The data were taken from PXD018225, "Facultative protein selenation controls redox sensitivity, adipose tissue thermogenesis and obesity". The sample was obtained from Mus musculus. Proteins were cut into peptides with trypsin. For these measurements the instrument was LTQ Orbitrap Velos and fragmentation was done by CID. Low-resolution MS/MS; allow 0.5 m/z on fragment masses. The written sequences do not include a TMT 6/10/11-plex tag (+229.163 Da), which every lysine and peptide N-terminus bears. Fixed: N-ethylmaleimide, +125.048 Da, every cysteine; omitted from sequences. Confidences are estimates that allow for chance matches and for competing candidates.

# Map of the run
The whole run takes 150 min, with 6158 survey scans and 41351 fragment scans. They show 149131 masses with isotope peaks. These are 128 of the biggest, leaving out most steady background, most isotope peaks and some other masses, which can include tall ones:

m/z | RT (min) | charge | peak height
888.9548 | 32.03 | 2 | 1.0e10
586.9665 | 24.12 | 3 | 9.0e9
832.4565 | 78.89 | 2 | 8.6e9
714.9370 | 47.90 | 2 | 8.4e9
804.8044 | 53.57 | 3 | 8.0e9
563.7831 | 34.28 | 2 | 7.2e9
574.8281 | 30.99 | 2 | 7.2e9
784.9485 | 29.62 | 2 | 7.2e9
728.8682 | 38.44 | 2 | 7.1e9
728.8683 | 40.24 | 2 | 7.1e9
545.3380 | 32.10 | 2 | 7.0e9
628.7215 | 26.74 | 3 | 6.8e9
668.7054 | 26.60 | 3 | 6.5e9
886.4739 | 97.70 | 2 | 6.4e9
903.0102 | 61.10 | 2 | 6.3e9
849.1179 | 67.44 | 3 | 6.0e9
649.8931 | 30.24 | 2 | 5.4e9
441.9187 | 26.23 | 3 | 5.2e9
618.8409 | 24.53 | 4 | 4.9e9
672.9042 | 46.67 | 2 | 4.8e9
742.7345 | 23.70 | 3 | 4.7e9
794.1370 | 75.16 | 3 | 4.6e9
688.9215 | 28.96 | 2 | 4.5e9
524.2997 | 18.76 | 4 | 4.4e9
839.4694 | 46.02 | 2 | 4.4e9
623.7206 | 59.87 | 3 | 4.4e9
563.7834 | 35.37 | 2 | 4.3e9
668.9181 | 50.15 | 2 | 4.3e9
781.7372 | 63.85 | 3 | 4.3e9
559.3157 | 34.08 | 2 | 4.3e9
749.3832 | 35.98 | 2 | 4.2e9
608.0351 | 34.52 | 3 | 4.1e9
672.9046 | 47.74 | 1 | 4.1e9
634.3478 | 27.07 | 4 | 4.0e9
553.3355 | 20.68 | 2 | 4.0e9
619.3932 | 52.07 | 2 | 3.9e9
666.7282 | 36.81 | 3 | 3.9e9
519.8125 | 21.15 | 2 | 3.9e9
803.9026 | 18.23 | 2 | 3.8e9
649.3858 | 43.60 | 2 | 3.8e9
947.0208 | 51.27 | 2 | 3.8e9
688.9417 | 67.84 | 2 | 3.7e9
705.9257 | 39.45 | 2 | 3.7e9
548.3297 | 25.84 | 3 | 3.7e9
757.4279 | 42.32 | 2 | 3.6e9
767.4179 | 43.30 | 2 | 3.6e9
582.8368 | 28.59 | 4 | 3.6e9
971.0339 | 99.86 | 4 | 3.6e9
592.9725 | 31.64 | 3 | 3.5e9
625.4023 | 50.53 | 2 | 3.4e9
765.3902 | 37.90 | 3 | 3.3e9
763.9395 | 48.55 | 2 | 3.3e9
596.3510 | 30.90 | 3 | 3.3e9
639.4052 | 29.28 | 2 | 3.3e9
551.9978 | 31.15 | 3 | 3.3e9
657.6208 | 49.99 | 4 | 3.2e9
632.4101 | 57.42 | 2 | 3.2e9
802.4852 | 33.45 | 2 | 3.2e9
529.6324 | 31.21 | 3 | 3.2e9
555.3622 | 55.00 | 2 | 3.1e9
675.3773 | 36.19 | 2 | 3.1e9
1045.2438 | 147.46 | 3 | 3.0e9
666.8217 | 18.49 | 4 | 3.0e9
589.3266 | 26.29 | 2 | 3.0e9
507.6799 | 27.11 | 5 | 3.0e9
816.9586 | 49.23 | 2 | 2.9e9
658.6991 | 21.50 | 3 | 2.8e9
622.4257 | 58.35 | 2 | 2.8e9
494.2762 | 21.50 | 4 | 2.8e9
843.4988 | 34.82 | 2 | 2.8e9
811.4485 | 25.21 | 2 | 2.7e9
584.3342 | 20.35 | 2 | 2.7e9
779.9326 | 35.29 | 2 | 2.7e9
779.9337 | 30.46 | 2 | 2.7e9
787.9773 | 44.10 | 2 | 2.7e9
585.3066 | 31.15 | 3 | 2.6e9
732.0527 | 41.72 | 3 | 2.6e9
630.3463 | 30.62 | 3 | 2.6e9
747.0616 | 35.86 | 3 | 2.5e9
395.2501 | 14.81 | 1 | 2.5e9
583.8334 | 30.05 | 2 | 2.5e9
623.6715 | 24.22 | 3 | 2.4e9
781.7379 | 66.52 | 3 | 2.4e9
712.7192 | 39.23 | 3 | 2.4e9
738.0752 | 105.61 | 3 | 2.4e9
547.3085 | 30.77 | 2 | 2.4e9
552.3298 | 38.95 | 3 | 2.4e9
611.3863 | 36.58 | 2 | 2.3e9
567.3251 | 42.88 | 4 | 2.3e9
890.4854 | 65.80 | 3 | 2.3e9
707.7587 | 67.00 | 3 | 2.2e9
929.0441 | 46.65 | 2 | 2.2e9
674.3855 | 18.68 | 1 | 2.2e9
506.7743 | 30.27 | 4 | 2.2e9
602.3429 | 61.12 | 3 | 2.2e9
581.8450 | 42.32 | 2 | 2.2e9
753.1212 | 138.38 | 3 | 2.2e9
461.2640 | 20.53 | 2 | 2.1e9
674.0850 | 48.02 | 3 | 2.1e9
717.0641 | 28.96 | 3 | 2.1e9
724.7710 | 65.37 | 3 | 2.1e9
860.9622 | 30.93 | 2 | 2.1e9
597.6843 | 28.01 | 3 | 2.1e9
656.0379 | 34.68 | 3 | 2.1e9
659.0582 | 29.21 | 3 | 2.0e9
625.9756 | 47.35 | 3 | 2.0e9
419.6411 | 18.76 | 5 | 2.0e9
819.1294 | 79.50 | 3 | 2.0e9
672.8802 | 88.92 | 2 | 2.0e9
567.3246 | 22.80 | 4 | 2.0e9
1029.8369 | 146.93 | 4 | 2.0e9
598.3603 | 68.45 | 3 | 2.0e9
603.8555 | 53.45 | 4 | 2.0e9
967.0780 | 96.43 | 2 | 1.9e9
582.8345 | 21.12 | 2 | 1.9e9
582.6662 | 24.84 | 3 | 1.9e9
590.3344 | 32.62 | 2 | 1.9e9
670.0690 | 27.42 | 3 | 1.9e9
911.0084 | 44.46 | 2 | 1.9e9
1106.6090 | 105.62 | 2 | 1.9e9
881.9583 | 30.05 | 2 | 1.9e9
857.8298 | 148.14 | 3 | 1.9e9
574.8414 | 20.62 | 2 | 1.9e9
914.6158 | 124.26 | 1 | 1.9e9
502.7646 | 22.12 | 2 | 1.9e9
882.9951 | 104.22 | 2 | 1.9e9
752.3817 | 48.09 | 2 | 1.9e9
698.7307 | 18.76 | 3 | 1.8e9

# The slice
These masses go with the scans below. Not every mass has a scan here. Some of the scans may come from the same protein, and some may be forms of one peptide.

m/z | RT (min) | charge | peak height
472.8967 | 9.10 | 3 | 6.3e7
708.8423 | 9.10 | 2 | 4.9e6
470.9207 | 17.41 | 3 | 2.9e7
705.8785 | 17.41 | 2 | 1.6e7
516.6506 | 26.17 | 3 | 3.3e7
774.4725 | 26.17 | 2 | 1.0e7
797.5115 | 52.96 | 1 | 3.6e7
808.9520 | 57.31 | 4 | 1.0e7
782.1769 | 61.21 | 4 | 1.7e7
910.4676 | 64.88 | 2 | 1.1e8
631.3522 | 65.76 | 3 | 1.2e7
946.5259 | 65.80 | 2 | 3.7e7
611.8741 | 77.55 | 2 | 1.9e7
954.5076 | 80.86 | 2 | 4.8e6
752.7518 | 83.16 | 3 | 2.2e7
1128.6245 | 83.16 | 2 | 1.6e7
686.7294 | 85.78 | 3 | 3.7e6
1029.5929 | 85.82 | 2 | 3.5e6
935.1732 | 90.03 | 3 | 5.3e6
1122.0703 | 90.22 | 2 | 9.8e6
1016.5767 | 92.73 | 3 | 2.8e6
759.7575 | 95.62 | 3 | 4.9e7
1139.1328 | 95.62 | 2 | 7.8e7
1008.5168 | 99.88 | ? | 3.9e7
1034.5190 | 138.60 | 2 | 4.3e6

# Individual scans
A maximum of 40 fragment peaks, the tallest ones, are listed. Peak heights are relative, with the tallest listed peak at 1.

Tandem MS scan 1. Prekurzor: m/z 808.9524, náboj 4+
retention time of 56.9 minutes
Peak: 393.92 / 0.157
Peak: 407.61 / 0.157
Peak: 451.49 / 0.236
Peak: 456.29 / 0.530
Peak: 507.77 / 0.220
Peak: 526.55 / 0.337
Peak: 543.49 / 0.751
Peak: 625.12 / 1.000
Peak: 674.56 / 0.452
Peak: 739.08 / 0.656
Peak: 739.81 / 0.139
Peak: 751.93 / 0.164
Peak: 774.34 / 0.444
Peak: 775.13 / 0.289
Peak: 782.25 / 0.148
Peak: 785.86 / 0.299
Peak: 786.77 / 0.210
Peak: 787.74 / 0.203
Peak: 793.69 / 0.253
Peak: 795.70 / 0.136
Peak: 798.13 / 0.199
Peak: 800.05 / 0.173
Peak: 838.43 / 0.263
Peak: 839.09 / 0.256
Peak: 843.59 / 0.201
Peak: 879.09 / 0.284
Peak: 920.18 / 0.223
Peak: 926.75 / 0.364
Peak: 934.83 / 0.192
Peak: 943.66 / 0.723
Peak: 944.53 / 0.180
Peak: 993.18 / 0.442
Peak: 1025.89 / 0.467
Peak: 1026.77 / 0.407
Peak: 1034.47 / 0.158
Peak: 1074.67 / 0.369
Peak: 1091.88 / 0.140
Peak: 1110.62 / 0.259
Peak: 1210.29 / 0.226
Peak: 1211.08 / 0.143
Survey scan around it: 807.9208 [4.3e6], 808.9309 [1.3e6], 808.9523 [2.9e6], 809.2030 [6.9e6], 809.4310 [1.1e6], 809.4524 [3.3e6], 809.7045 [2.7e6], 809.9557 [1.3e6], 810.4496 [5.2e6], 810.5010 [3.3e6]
Proposed sequence: KQVSLAYVEAAGYLTEPVNREPPSR (high)
From: Glycerol-3-phosphate dehydrogenase, mitochondrial (Gpd2, Q64521)
Fragment ions: 625.12: b7²⁺ | 543.49: b6²⁺ | 943.66: y17²⁺ | 739.08: b9²⁺ | 456.29: y4 | 674.56: b8²⁺ | 774.34: b10²⁺ | 993.18: y18²⁺ | 1074.67: y19²⁺ | 926.75: b21³⁺ | 526.55: y9²⁺ | 879.09: y16²⁺ | 838.43: b12²⁺ or y7-NH3 | 451.49: b4²⁺ | 1210.29: y22²⁺ | 920.18: b13²⁺ | 507.77: b5²⁺ | 843.59: y15²⁺ | 1034.47: y9-NH3 | 1091.88: b16²⁺

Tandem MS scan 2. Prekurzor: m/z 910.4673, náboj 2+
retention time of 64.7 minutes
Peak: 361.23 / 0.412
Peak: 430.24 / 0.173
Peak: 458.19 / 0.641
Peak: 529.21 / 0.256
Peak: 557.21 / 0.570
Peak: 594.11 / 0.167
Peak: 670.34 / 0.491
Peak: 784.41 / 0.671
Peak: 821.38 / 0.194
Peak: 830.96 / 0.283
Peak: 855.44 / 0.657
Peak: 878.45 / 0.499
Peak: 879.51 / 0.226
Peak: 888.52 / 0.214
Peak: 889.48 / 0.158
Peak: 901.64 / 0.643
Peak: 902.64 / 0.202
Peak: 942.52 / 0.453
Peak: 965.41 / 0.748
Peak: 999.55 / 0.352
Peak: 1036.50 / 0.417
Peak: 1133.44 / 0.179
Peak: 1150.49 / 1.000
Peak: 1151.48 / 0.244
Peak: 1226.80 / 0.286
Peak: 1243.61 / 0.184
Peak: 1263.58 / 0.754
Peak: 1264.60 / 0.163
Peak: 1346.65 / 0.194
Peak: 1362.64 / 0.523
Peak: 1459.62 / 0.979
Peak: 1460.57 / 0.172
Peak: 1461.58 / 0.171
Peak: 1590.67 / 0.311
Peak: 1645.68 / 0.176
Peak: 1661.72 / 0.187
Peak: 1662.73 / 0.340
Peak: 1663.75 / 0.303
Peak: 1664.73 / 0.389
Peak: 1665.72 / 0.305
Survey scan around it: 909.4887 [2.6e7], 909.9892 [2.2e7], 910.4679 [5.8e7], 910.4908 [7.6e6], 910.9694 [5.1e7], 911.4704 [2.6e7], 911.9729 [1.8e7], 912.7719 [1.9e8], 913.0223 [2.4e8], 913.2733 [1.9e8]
Proposed sequence: CVINASGPFTDSVR (high)
From: Glycerol-3-phosphate dehydrogenase, mitochondrial (Gpd2, Q64521)
Fragment ions: 1150.49: y11 | 1459.62: b11 | 1263.58: y12 | 965.41: y9 | 784.41: b4 | 855.44: b5 | 901.64: prec-H2O²⁺ | 458.19: b1 | 557.21: b2 | 1362.64: y13 | 878.45: y8 | 670.34: b3 | 942.52: b6 | 1036.50: y10 | 361.23: y3 | 999.55: b7 | 529.21: a2 | 1151.48: y11 iso1 | 879.51: y8 iso1 | 821.38: y7 | 1243.61: b9 | 1133.44: y11-NH3 | 1645.68: b13 | 430.24: a1 | 1460.57: b11 iso1 | 1264.60: y12 iso1

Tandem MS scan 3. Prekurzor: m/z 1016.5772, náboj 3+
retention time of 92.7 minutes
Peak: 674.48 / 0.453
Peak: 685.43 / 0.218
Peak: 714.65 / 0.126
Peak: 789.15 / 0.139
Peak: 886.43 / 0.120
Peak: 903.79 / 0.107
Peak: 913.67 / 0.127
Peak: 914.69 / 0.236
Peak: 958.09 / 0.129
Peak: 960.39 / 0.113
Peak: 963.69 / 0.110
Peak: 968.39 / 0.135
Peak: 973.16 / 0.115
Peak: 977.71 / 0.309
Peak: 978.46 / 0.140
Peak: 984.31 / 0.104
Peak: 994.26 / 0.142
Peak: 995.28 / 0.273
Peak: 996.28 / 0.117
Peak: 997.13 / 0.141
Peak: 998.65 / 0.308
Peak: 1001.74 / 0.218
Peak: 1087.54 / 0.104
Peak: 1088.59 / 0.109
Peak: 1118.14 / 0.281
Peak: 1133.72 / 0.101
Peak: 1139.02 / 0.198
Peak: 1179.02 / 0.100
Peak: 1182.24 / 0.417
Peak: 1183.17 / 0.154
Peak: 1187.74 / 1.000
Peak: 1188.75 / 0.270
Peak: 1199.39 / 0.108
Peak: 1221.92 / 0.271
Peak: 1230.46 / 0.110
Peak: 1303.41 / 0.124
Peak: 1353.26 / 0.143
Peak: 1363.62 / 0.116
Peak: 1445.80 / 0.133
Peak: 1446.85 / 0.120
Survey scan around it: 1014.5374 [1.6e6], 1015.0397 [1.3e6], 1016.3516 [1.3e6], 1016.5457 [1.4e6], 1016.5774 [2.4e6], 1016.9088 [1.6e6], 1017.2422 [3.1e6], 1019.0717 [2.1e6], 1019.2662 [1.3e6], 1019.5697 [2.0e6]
Proposed sequence: LCNPPVNAISPTVITEVRN[Deamidated]GLQK (medium)
From: Peroxisomal bifunctional enzyme (Ehhadh, Q9DBM2), if the peptide is right
Fragment ions: 1187.74: b19²⁺ | 674.48: y4 | 1182.24: y20²⁺ | 685.43: b3 | 1353.26: y22²⁺ | 978.46: b6 or y16²⁺ | 886.43: y14²⁺ | 1363.62: b10 | 1133.72: y19²⁺

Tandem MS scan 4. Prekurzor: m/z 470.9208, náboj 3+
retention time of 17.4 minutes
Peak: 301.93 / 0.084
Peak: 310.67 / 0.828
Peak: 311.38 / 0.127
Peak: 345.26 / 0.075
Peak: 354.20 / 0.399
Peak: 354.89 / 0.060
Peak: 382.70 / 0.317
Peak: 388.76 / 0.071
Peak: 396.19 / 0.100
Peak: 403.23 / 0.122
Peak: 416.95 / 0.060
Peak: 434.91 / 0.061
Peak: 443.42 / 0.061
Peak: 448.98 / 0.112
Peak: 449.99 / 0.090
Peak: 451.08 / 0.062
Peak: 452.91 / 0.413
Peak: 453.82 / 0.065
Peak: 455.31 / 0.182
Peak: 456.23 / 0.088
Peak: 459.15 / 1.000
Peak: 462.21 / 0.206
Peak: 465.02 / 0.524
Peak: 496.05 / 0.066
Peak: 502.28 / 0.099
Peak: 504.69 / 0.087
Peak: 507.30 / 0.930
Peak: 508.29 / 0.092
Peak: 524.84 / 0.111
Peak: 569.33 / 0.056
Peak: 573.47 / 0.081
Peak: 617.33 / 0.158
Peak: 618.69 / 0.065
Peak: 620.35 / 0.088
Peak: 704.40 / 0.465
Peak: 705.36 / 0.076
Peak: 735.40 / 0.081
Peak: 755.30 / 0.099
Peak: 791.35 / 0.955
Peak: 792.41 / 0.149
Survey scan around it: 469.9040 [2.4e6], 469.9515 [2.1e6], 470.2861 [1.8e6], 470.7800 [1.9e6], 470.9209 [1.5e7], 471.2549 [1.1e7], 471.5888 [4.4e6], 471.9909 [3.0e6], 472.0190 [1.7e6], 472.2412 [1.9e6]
Proposed sequence: NYLSSDVEVR (high)
From: Glycerol-3-phosphate dehydrogenase, mitochondrial (Gpd2, Q64521)
Fragment ions: 791.35: y7 | 507.30: b2 | 465.02: prec-H2O³⁺ | 704.40: y6 | 452.91: y8²⁺ | 455.31: b6²⁺ | 617.33: y5 | 792.41: y7 iso1 | 403.23: y3 | 396.19: y7²⁺ | 502.28: y4 | 508.29: b2 iso1 | 620.35: b3 | 504.69: b7²⁺ | 705.36: y6 iso1 | 388.76: b5-H2O²⁺ | 569.33: b8²⁺

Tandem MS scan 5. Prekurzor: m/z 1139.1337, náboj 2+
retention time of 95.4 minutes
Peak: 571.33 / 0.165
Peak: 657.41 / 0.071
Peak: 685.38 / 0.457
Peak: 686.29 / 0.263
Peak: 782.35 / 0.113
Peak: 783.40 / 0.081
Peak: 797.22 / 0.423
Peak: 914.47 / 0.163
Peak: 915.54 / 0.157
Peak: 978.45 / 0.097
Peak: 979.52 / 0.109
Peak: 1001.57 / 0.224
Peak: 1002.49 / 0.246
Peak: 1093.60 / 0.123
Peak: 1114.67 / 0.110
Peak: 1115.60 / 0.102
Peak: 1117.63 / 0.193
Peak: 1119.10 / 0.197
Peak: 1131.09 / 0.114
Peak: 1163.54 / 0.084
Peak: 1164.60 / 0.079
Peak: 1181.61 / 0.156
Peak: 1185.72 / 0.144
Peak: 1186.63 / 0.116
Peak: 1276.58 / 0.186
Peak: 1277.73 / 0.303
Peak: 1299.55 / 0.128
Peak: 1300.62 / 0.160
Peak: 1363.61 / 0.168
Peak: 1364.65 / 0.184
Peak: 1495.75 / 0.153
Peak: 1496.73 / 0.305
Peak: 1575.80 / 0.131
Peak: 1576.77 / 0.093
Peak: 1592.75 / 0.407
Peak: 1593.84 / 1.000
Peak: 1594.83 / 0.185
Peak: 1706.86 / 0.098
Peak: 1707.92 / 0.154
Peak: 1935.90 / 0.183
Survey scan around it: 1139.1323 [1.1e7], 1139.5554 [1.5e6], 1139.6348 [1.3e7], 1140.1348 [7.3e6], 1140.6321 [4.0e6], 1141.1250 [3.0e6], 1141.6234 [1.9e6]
Proposed sequence: LCNPPVNAISPTVITEVR (fairly high)
From: Peroxisomal bifunctional enzyme (Ehhadh, Q9DBM2)
Fragment ions: 685.38: b3 | 797.22: y15²⁺ | 1592.75: y15 | 686.29: b3 iso1 | 1001.57: y9 | 1276.58: b9 | 1363.61: b10 | 571.33: b2 | 914.47: y8 | 1495.75: y14 | 1185.72: y11 | 1575.80: y15-NH3 | 1299.55: y12 | 1186.63: y11 iso1 | 782.35: b4 | 1114.67: y10 | 1706.86: y16 | 978.45: b6 | 1576.77: y15-NH3 iso1 | 1163.54: b8 | 657.41: a3

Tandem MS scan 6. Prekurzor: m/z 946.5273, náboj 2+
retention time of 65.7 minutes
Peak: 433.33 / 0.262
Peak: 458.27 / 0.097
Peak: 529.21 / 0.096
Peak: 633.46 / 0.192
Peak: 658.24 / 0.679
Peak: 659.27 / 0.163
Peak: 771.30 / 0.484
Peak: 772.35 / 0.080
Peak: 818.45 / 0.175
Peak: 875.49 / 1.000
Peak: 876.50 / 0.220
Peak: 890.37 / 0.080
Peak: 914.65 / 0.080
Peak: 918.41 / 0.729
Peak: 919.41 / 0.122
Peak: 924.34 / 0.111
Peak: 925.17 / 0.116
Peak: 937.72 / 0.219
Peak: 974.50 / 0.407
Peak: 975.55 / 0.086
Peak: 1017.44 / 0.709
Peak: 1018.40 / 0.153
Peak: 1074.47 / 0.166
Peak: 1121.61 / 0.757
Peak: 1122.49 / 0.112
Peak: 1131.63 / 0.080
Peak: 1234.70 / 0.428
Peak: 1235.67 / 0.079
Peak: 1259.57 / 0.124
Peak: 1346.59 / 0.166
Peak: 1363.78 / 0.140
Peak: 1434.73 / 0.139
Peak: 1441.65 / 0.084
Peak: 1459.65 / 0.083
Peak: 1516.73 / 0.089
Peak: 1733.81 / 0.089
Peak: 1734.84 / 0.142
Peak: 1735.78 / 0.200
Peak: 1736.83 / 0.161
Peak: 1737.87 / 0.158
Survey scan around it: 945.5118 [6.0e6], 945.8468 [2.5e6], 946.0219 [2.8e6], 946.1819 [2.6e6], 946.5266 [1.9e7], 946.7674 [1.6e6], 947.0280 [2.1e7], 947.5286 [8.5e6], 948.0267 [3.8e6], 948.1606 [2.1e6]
Proposed sequence: CAEIFVGGQSIGK (high)
From: Phenylalanine--tRNA ligase beta subunit (Farsb, Q9WUA2)
Fragment ions: 875.49: y7 | 1121.61: y9 | 918.41: b5 | 1017.44: b6 | 658.24: b3 | 771.30: b4 | 1234.70: y10 | 974.50: y8 | 433.33: y2 | 876.50: y7 iso1 | 937.72: prec-H2O²⁺ | 633.46: y4 | 818.45: y6 | 1074.47: b7 | 1346.59: b10 | 659.27: b3 iso1 | 1018.40: b6 iso1 | 1363.78: y11 | 1434.73: y12 | 1259.57: b9 | 919.41: b5 iso1 | 1122.49: y9 iso1 | 458.27: b1 | 529.21: b2 | 1516.73: b12 | 975.55: y8 iso1 | 1441.65: b11-H2O | 1459.65: b11 | 890.37: a5 | 772.35: b4 iso1 | 1131.63: b8 | 1235.67: y10 iso1

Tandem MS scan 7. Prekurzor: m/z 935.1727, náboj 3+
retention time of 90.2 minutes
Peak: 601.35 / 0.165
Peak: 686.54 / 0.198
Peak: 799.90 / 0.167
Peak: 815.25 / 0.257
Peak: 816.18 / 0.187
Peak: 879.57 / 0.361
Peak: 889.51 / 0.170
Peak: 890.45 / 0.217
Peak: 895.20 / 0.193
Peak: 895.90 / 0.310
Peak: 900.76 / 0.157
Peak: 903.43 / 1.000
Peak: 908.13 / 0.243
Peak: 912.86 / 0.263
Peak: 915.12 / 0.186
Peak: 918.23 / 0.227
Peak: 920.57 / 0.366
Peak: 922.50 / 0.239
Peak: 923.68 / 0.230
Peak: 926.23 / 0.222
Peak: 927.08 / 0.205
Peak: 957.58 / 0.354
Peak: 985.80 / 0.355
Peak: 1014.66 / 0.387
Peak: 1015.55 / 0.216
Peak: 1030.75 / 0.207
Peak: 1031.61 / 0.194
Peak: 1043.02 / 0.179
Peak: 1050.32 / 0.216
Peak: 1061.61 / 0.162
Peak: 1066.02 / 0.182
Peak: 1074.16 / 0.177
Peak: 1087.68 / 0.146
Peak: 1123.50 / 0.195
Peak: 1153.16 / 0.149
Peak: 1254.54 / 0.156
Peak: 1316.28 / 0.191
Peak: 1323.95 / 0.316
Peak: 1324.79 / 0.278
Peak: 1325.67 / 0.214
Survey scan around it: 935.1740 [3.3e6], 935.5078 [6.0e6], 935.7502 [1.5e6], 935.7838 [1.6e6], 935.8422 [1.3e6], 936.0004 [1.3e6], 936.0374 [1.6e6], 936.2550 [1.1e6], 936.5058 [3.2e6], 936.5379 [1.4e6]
Proposed sequence: DCINTIKQEEGVFGFYK (high)
From: Mitochondrial outer membrane protein SLC25A46 (Slc25a46, Q9CQS4)
Fragment ions: 1014.66: b6 | 879.57: b10²⁺ | 957.58: b12²⁺ | 895.90: y11²⁺ | 815.25: b9²⁺ | 908.13: b11²⁺ | 890.45: y5 | 1015.55: b6 iso1 | 686.54: y3 or b3

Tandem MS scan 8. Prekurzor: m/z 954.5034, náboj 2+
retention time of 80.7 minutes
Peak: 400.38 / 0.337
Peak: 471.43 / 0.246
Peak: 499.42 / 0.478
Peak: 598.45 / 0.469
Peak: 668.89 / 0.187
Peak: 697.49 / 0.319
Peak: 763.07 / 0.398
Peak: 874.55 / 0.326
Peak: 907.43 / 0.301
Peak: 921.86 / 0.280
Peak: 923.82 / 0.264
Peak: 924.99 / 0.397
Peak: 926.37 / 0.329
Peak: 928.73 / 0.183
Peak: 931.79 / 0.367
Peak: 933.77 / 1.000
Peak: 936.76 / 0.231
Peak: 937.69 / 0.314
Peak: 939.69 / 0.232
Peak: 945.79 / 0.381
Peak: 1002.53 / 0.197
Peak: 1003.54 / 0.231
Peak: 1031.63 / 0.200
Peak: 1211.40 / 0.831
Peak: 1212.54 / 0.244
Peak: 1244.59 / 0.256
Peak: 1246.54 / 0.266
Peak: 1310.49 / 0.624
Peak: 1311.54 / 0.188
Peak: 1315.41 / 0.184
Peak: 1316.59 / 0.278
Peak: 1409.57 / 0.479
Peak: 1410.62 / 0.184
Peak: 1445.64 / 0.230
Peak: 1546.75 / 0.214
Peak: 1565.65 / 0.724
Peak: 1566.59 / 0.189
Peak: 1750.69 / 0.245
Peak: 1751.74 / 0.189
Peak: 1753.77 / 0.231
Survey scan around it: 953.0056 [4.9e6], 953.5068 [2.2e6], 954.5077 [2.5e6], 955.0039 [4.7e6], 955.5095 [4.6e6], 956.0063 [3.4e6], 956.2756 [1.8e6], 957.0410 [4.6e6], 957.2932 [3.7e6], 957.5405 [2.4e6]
Proposed sequence: IGVVVGNCYGFVGNR (fairly high)
From: Peroxisomal bifunctional enzyme (Ehhadh, Q9DBM2)
Fragment ions: 1211.40: y10 | 1565.65: y14 | 1310.49: y11 | 1409.57: y12 | 499.42: b3 | 598.45: b4 | 945.79: prec-H2O²⁺ | 400.38: b2 | 697.49: b5 | 1316.59: b10 | 1212.54: y10 iso1 | 1445.64: b11-H2O | 1566.59: y14 iso1 | 1311.54: y11 iso1 | 1410.62: y12 iso1

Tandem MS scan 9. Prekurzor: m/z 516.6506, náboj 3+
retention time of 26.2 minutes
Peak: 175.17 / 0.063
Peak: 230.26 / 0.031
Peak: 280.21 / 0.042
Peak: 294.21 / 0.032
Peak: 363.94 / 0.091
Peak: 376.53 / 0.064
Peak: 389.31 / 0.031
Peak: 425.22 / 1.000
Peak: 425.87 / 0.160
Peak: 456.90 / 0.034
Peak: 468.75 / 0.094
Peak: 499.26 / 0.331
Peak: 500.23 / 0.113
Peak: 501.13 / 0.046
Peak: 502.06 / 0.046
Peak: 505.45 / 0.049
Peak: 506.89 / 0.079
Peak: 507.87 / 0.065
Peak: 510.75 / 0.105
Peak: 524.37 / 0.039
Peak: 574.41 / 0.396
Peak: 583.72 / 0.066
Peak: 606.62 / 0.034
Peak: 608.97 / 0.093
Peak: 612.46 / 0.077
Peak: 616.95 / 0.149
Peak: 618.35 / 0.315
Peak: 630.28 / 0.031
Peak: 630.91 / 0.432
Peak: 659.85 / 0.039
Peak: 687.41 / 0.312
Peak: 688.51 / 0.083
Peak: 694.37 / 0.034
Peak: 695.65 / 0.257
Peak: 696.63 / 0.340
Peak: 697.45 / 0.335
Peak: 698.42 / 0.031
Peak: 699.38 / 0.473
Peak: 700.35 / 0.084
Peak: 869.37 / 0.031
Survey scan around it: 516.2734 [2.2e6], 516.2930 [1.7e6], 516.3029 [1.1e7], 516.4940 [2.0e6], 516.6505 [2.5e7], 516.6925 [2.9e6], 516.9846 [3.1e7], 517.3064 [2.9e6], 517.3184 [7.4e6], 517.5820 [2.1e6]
Proposed sequence: KFDSPNILR (high)
From: Mixed lineage kinase domain-like protein (Mlkl, Q9D2Y4)
Fragment ions: 425.22: b3²⁺ | 699.38: y6 | 630.91: b7²⁺ | 574.41: b6²⁺ | 687.41: b8²⁺ | 510.75: prec-H2O³⁺ | 468.75: b4²⁺ | 700.35: y6 iso1 | 612.46: y5 | 175.17: y1 | 294.21: b1²⁺

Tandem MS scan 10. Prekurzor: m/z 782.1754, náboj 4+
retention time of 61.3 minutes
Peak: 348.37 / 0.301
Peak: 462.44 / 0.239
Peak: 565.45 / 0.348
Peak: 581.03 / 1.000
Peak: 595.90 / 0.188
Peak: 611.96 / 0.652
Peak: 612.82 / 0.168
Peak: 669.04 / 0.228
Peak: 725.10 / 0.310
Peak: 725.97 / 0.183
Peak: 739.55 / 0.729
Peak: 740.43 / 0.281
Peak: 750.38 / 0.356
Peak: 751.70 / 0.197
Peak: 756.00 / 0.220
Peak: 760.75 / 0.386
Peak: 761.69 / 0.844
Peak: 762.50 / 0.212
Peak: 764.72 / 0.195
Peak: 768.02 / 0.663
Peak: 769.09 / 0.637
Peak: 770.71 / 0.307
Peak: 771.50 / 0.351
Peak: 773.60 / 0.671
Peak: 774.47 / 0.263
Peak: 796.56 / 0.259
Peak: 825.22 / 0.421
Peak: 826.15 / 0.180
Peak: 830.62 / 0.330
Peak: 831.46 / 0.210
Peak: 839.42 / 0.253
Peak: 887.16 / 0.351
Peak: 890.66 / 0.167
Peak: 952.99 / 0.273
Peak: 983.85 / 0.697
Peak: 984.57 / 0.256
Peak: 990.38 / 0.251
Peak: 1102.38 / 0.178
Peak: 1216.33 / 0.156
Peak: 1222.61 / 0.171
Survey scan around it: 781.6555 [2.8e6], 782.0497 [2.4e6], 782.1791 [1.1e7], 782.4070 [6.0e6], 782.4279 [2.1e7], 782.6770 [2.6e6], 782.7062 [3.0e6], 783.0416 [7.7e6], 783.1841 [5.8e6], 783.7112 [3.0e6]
Proposed sequence: SRTEQLTDSTEISLLPSDIDRYK (fairly high)
From: Glycerol-3-phosphate dehydrogenase, mitochondrial (Gpd2, Q64521)
Fragment ions: 581.03: b8²⁺ | 739.55: b11²⁺ | 983.85: y15²⁺ | 611.96: y8²⁺ | 825.22: y12²⁺ | 887.16: b14-H2O²⁺ | 830.62: b13-H2O²⁺ | 725.10: y10²⁺ | 348.37: y3²⁺ | 952.99: b15²⁺ | 839.42: b13²⁺ | 462.44: y5²⁺ | 1102.38: b18²⁺ | 1222.61: y8 | 1216.33: b20²⁺

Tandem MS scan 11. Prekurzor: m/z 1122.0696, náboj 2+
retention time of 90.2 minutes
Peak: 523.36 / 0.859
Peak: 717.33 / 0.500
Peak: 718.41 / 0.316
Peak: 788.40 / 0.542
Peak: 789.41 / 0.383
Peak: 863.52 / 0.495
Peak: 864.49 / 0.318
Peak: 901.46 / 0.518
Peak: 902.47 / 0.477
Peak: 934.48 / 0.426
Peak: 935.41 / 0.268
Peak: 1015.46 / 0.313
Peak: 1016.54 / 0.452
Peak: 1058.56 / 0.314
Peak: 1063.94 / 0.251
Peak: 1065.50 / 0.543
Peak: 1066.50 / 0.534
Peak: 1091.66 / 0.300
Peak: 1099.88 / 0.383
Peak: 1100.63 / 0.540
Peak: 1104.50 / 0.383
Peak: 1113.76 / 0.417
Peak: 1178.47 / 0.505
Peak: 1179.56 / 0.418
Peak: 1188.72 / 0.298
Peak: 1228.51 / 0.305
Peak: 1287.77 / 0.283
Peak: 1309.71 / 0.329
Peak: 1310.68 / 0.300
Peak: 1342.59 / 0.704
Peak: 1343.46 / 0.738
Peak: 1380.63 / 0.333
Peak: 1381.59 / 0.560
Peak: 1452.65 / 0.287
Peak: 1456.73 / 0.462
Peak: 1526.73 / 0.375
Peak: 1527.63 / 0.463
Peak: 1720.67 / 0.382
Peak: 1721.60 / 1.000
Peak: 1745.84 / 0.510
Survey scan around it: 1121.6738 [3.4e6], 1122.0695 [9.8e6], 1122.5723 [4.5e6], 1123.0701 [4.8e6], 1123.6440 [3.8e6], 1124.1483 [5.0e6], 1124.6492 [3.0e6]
Proposed sequence: LNMEAINYMAADGD[Dehydrated]FK (low) / LNMEAINYMAAD[Dehydrated]GDFK (low)
From: Galectin-1 (Lgals1, P16045)
Fragment ions (best match): 523.36: y2 | 1343.46: y10 iso1 | 1342.59: y10 | 1065.50: y8 | 788.40: b5 | 901.46: b6 | 1178.47: b8 | 717.33: b4 | 863.52: y6 | 934.48: y7 | 1179.56: b8 iso1 | 1720.67: b14 | 1526.73: y12 | 1380.63: b10 | 1309.71: b9 | 864.49: y6 iso1 | 1015.46: b7 | 1228.51: y9 | 1310.68: b9 iso1 | 935.41: y7 iso1

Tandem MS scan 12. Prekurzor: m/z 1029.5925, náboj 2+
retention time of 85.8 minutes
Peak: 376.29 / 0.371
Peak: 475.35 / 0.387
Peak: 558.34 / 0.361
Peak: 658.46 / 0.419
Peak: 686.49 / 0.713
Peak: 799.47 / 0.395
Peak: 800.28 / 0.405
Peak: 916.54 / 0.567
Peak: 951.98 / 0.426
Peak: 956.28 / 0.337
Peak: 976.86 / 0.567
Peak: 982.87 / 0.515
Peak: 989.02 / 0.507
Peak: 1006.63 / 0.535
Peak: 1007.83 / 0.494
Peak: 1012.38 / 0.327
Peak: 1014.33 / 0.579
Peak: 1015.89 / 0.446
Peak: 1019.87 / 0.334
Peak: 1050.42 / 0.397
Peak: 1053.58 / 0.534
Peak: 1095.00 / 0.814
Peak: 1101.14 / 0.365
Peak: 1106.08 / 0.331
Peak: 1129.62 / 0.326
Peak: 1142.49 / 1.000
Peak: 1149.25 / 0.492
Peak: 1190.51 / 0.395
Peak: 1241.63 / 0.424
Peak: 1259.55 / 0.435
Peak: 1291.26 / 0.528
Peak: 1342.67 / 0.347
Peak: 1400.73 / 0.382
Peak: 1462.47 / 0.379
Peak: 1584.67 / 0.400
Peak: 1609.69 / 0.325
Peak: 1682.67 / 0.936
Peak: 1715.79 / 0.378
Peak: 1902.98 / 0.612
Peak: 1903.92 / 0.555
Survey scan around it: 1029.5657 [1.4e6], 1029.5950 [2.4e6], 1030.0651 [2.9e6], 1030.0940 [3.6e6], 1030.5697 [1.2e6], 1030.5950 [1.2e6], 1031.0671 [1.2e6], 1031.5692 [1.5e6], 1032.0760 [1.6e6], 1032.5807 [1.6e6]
Proposed sequence: LSQQLCDVTLQVK (high)
From: Kelch-like ECH-associated protein 1 (Keap1, Q9Z2X8)
Fragment ions: 1142.49: b7 | 1682.67: b12 | 686.49: b4 | 916.54: y6 | 1259.55: y8 | 1241.63: b8 | 799.47: b5 | 475.35: y2 | 1715.79: y12 | 376.29: y1 | 558.34: b3 | 1342.67: b9

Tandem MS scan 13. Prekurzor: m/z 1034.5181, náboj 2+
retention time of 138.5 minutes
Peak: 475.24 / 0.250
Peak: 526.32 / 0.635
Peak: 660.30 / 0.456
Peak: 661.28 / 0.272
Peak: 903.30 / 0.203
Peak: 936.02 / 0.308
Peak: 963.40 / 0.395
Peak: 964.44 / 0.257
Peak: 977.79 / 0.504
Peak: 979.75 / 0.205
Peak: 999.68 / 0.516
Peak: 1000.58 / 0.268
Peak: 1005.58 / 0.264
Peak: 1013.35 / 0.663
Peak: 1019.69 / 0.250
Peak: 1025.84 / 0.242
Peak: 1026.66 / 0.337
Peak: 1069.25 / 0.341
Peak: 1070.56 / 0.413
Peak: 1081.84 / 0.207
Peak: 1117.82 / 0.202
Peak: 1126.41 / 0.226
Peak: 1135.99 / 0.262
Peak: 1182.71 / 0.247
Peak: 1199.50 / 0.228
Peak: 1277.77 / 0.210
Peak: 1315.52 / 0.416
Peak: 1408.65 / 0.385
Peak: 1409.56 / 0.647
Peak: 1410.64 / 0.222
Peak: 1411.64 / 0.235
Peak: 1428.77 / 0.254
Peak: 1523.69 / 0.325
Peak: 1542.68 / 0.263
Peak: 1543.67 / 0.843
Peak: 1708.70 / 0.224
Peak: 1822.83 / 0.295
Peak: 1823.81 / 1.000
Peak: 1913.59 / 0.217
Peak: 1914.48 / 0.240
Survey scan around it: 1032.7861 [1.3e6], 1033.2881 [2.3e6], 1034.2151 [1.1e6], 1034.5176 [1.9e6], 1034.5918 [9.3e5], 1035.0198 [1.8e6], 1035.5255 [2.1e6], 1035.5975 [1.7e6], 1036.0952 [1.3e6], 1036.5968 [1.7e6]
Proposed sequence: MNANPLEAMLLDMGYR (fairly high)
From: WD and tetratricopeptide repeats protein 1 (Wdtc1, Q80ZK9)
Fragment ions: 526.32: y4 | 999.68: b7 | 660.30: b4 | 1070.56: b8 | 1408.65: y12 | 1069.25: y9 | 1000.58: b7 iso1 | 1542.68: b12 | 475.24: b2

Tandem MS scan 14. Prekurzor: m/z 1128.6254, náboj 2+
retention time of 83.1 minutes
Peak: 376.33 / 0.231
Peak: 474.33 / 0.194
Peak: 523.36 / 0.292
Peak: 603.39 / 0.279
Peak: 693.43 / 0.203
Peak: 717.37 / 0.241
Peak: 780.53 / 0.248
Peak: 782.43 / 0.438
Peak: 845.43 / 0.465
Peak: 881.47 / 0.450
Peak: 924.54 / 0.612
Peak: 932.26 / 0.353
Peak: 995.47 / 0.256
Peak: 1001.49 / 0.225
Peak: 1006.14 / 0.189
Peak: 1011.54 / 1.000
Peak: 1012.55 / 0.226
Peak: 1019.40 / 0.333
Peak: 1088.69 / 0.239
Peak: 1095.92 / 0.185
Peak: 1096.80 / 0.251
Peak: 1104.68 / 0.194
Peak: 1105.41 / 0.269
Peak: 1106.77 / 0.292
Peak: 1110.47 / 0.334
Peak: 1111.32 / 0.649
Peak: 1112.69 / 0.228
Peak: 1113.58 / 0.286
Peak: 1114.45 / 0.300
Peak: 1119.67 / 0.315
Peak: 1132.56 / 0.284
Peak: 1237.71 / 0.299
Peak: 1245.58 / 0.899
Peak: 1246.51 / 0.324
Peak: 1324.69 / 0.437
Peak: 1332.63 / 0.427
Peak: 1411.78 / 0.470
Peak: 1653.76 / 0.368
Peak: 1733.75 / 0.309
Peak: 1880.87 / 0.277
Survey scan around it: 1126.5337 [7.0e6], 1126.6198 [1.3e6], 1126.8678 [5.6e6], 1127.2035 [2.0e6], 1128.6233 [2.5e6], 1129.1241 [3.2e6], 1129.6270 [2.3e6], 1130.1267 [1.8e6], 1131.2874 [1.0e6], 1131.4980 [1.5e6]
Proposed sequence: MLENQSSLLSGSSGIFK (high)
From: Monocarboxylate transporter 10 (Slc16a10, Q3U9N9)
Fragment ions: 1011.54: y8 | 1245.58: b9 | 924.54: y7 | 1411.78: y12 | 845.43: b5 | 1324.69: y11 | 1332.63: b10 | 1653.76: y14 | 932.26: b6 | 1019.40: b7 | 1246.51: b9 iso1 | 1119.67: prec-H2O²⁺ | 1733.75: b15 | 1114.45: b8-H2O | 1237.71: y10 | 523.36: y2 | 1132.56: b8 | 603.39: b3 | 1880.87: b16 | 780.53: y5 | 717.37: b4 | 376.33: y1 | 1012.55: y8 iso1 | 1001.49: b7-H2O | 693.43: y4 | 474.33: b2

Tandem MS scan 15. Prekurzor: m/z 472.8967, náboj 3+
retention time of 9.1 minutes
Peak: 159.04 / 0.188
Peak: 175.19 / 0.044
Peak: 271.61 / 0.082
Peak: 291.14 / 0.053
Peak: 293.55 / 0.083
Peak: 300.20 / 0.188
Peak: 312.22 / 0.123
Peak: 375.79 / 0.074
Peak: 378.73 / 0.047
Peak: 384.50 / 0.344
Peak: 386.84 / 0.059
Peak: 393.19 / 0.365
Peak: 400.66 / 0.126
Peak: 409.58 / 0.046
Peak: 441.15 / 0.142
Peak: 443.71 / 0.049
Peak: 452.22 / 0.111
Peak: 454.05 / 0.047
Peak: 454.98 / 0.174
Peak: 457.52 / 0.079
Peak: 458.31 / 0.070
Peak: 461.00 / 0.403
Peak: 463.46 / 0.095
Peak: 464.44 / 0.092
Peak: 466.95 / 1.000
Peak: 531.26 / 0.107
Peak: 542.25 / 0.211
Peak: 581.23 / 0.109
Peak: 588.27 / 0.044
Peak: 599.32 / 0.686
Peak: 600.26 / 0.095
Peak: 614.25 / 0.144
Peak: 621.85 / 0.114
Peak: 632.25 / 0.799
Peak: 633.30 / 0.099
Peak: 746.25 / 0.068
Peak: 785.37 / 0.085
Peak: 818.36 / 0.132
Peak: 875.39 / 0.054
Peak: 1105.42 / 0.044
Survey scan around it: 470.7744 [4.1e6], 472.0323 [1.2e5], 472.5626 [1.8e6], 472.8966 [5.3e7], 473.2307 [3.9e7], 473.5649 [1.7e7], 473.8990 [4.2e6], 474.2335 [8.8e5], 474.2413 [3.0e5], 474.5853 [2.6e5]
Proposed sequence: EDGTWGTEHR (high)
From: Galectin-1 (Lgals1, P16045)
Fragment ions: 466.95: prec-H2O³⁺ | 632.25: b4 | 599.32: y5 | 393.19: y6²⁺ | 542.25: y4 | 300.20: y5²⁺ | 159.04: immonium W | 614.25: b4-H2O | 441.15: y3 | 818.36: b5 | 400.66: b5-H2O²⁺ | 312.22: y2 | 621.85: b9²⁺ | 581.23: y5-H2O | 531.26: b3 | 633.30: b4 iso1 | 600.26: y5 iso1 | 785.37: y6 | 271.61: y4²⁺ | 875.39: b6 | 291.14: y5-H2O²⁺ | 443.71: y7²⁺ | 409.58: b5²⁺ | 175.19: y1 | 1105.42: b8

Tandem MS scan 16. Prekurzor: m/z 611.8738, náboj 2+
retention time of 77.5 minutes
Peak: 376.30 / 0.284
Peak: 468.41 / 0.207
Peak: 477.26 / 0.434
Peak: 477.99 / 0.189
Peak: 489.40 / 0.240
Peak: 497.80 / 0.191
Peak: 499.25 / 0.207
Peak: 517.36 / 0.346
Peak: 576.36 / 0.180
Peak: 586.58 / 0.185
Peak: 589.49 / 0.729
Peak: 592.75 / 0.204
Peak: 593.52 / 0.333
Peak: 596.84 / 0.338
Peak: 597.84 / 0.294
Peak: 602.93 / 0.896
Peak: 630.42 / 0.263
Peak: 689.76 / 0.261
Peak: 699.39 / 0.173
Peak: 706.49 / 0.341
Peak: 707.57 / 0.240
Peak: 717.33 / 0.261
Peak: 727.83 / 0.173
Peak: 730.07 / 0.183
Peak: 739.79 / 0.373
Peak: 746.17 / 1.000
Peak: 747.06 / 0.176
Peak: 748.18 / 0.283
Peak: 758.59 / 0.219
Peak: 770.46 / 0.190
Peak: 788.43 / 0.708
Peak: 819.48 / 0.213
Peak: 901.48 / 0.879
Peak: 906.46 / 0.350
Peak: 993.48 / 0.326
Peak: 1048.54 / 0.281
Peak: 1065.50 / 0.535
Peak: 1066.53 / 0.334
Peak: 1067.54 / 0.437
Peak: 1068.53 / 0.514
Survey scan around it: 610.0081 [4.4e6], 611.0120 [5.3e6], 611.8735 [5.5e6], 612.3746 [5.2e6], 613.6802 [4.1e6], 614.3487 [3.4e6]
Proposed sequence: SSLISALFR (high)
From: ATP-binding cassette sub-family C member 4 (Abcc4, E9Q236)
Fragment ions: 602.93: prec-H2O²⁺ | 901.48: b7 | 788.43: b6 | 906.46: y8 | 517.36: b3 | 706.49: y6 | 593.52: y5 | 376.30: a2 | 1048.54: b8 | 630.42: b4 | 717.33: b5 | 489.40: a3 or y4-NH3 | 819.48: y7 | 499.25: b3-H2O | 770.46: b6-H2O | 576.36: y5-NH3 | 699.39: b5-H2O

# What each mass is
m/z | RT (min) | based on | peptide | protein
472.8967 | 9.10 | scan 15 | EDGTWGTEHR | Lgals1
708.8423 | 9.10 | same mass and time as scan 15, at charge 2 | EDGTWGTEHR | Lgals1
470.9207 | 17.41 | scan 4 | NYLSSDVEVR | Gpd2
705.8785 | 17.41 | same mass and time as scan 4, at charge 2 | NYLSSDVEVR | Gpd2
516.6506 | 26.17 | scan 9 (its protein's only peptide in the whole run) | KFDSPNILR | Mlkl (rests on one peptide)
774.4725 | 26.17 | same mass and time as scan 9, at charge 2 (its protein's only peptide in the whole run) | KFDSPNILR | Mlkl (rests on one peptide)
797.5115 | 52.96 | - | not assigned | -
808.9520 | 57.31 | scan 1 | KQVSLAYVEAAGYLTEPVNREPPSR | Gpd2
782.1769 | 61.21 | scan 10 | SRTEQLTDSTEISLLPSDIDRYK | Gpd2
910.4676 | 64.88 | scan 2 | CVINASGPFTDSVR | Gpd2
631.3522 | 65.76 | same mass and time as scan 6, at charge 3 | CAEIFVGGQSIGK | Farsb
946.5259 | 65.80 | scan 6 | CAEIFVGGQSIGK | Farsb
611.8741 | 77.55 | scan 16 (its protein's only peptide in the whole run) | SSLISALFR | Abcc4 (rests on one peptide)
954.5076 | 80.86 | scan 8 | IGVVVGNCYGFVGNR | Ehhadh
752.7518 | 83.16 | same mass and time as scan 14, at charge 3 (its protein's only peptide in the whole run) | MLENQSSLLSGSSGIFK | Slc16a10 (rests on one peptide)
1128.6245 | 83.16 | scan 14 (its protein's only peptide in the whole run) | MLENQSSLLSGSSGIFK | Slc16a10 (rests on one peptide)
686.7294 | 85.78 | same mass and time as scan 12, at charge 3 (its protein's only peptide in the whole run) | LSQQLCDVTLQVK | Keap1 (rests on one peptide)
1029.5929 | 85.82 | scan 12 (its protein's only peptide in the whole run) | LSQQLCDVTLQVK | Keap1 (rests on one peptide)
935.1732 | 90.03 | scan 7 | DCINTIKQEEGVFGFYK | Slc25a46
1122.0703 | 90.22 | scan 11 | LNMEAINYMAADGD[Dehydrated]FK (site uncertain) | Lgals1
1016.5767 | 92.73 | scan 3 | LCNPPVNAISPTVITEVRN[Deamidated]GLQK (uncertain) | Ehhadh, if the peptide is right
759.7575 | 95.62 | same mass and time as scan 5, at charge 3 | LCNPPVNAISPTVITEVR | Ehhadh
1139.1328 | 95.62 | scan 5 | LCNPPVNAISPTVITEVR | Ehhadh
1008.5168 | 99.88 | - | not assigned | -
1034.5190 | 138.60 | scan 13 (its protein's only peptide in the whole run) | MNANPLEAMLLDMGYR | Wdtc1 (rests on one peptide)

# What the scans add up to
- Scans 1, 2, 4 and 10: 4 peptides of Glycerol-3-phosphate dehydrogenase, mitochondrial (Gpd2, Q64521). These scans cover residues 33-57, 285-298, 381-390 and 607-629 of its 727 residues.
- Scans 5 and 8: 2 peptides of Peroxisomal bifunctional enzyme (Ehhadh, Q9DBM2). These scans cover residues 16-33 and 464-478 of its 718 residues. Scan 3 may belong here too.
- Scans 11 and 15: 2 peptides of Galectin-1 (Lgals1, P16045). These scans cover residues 65-74 and 113-128 of its 135 residues.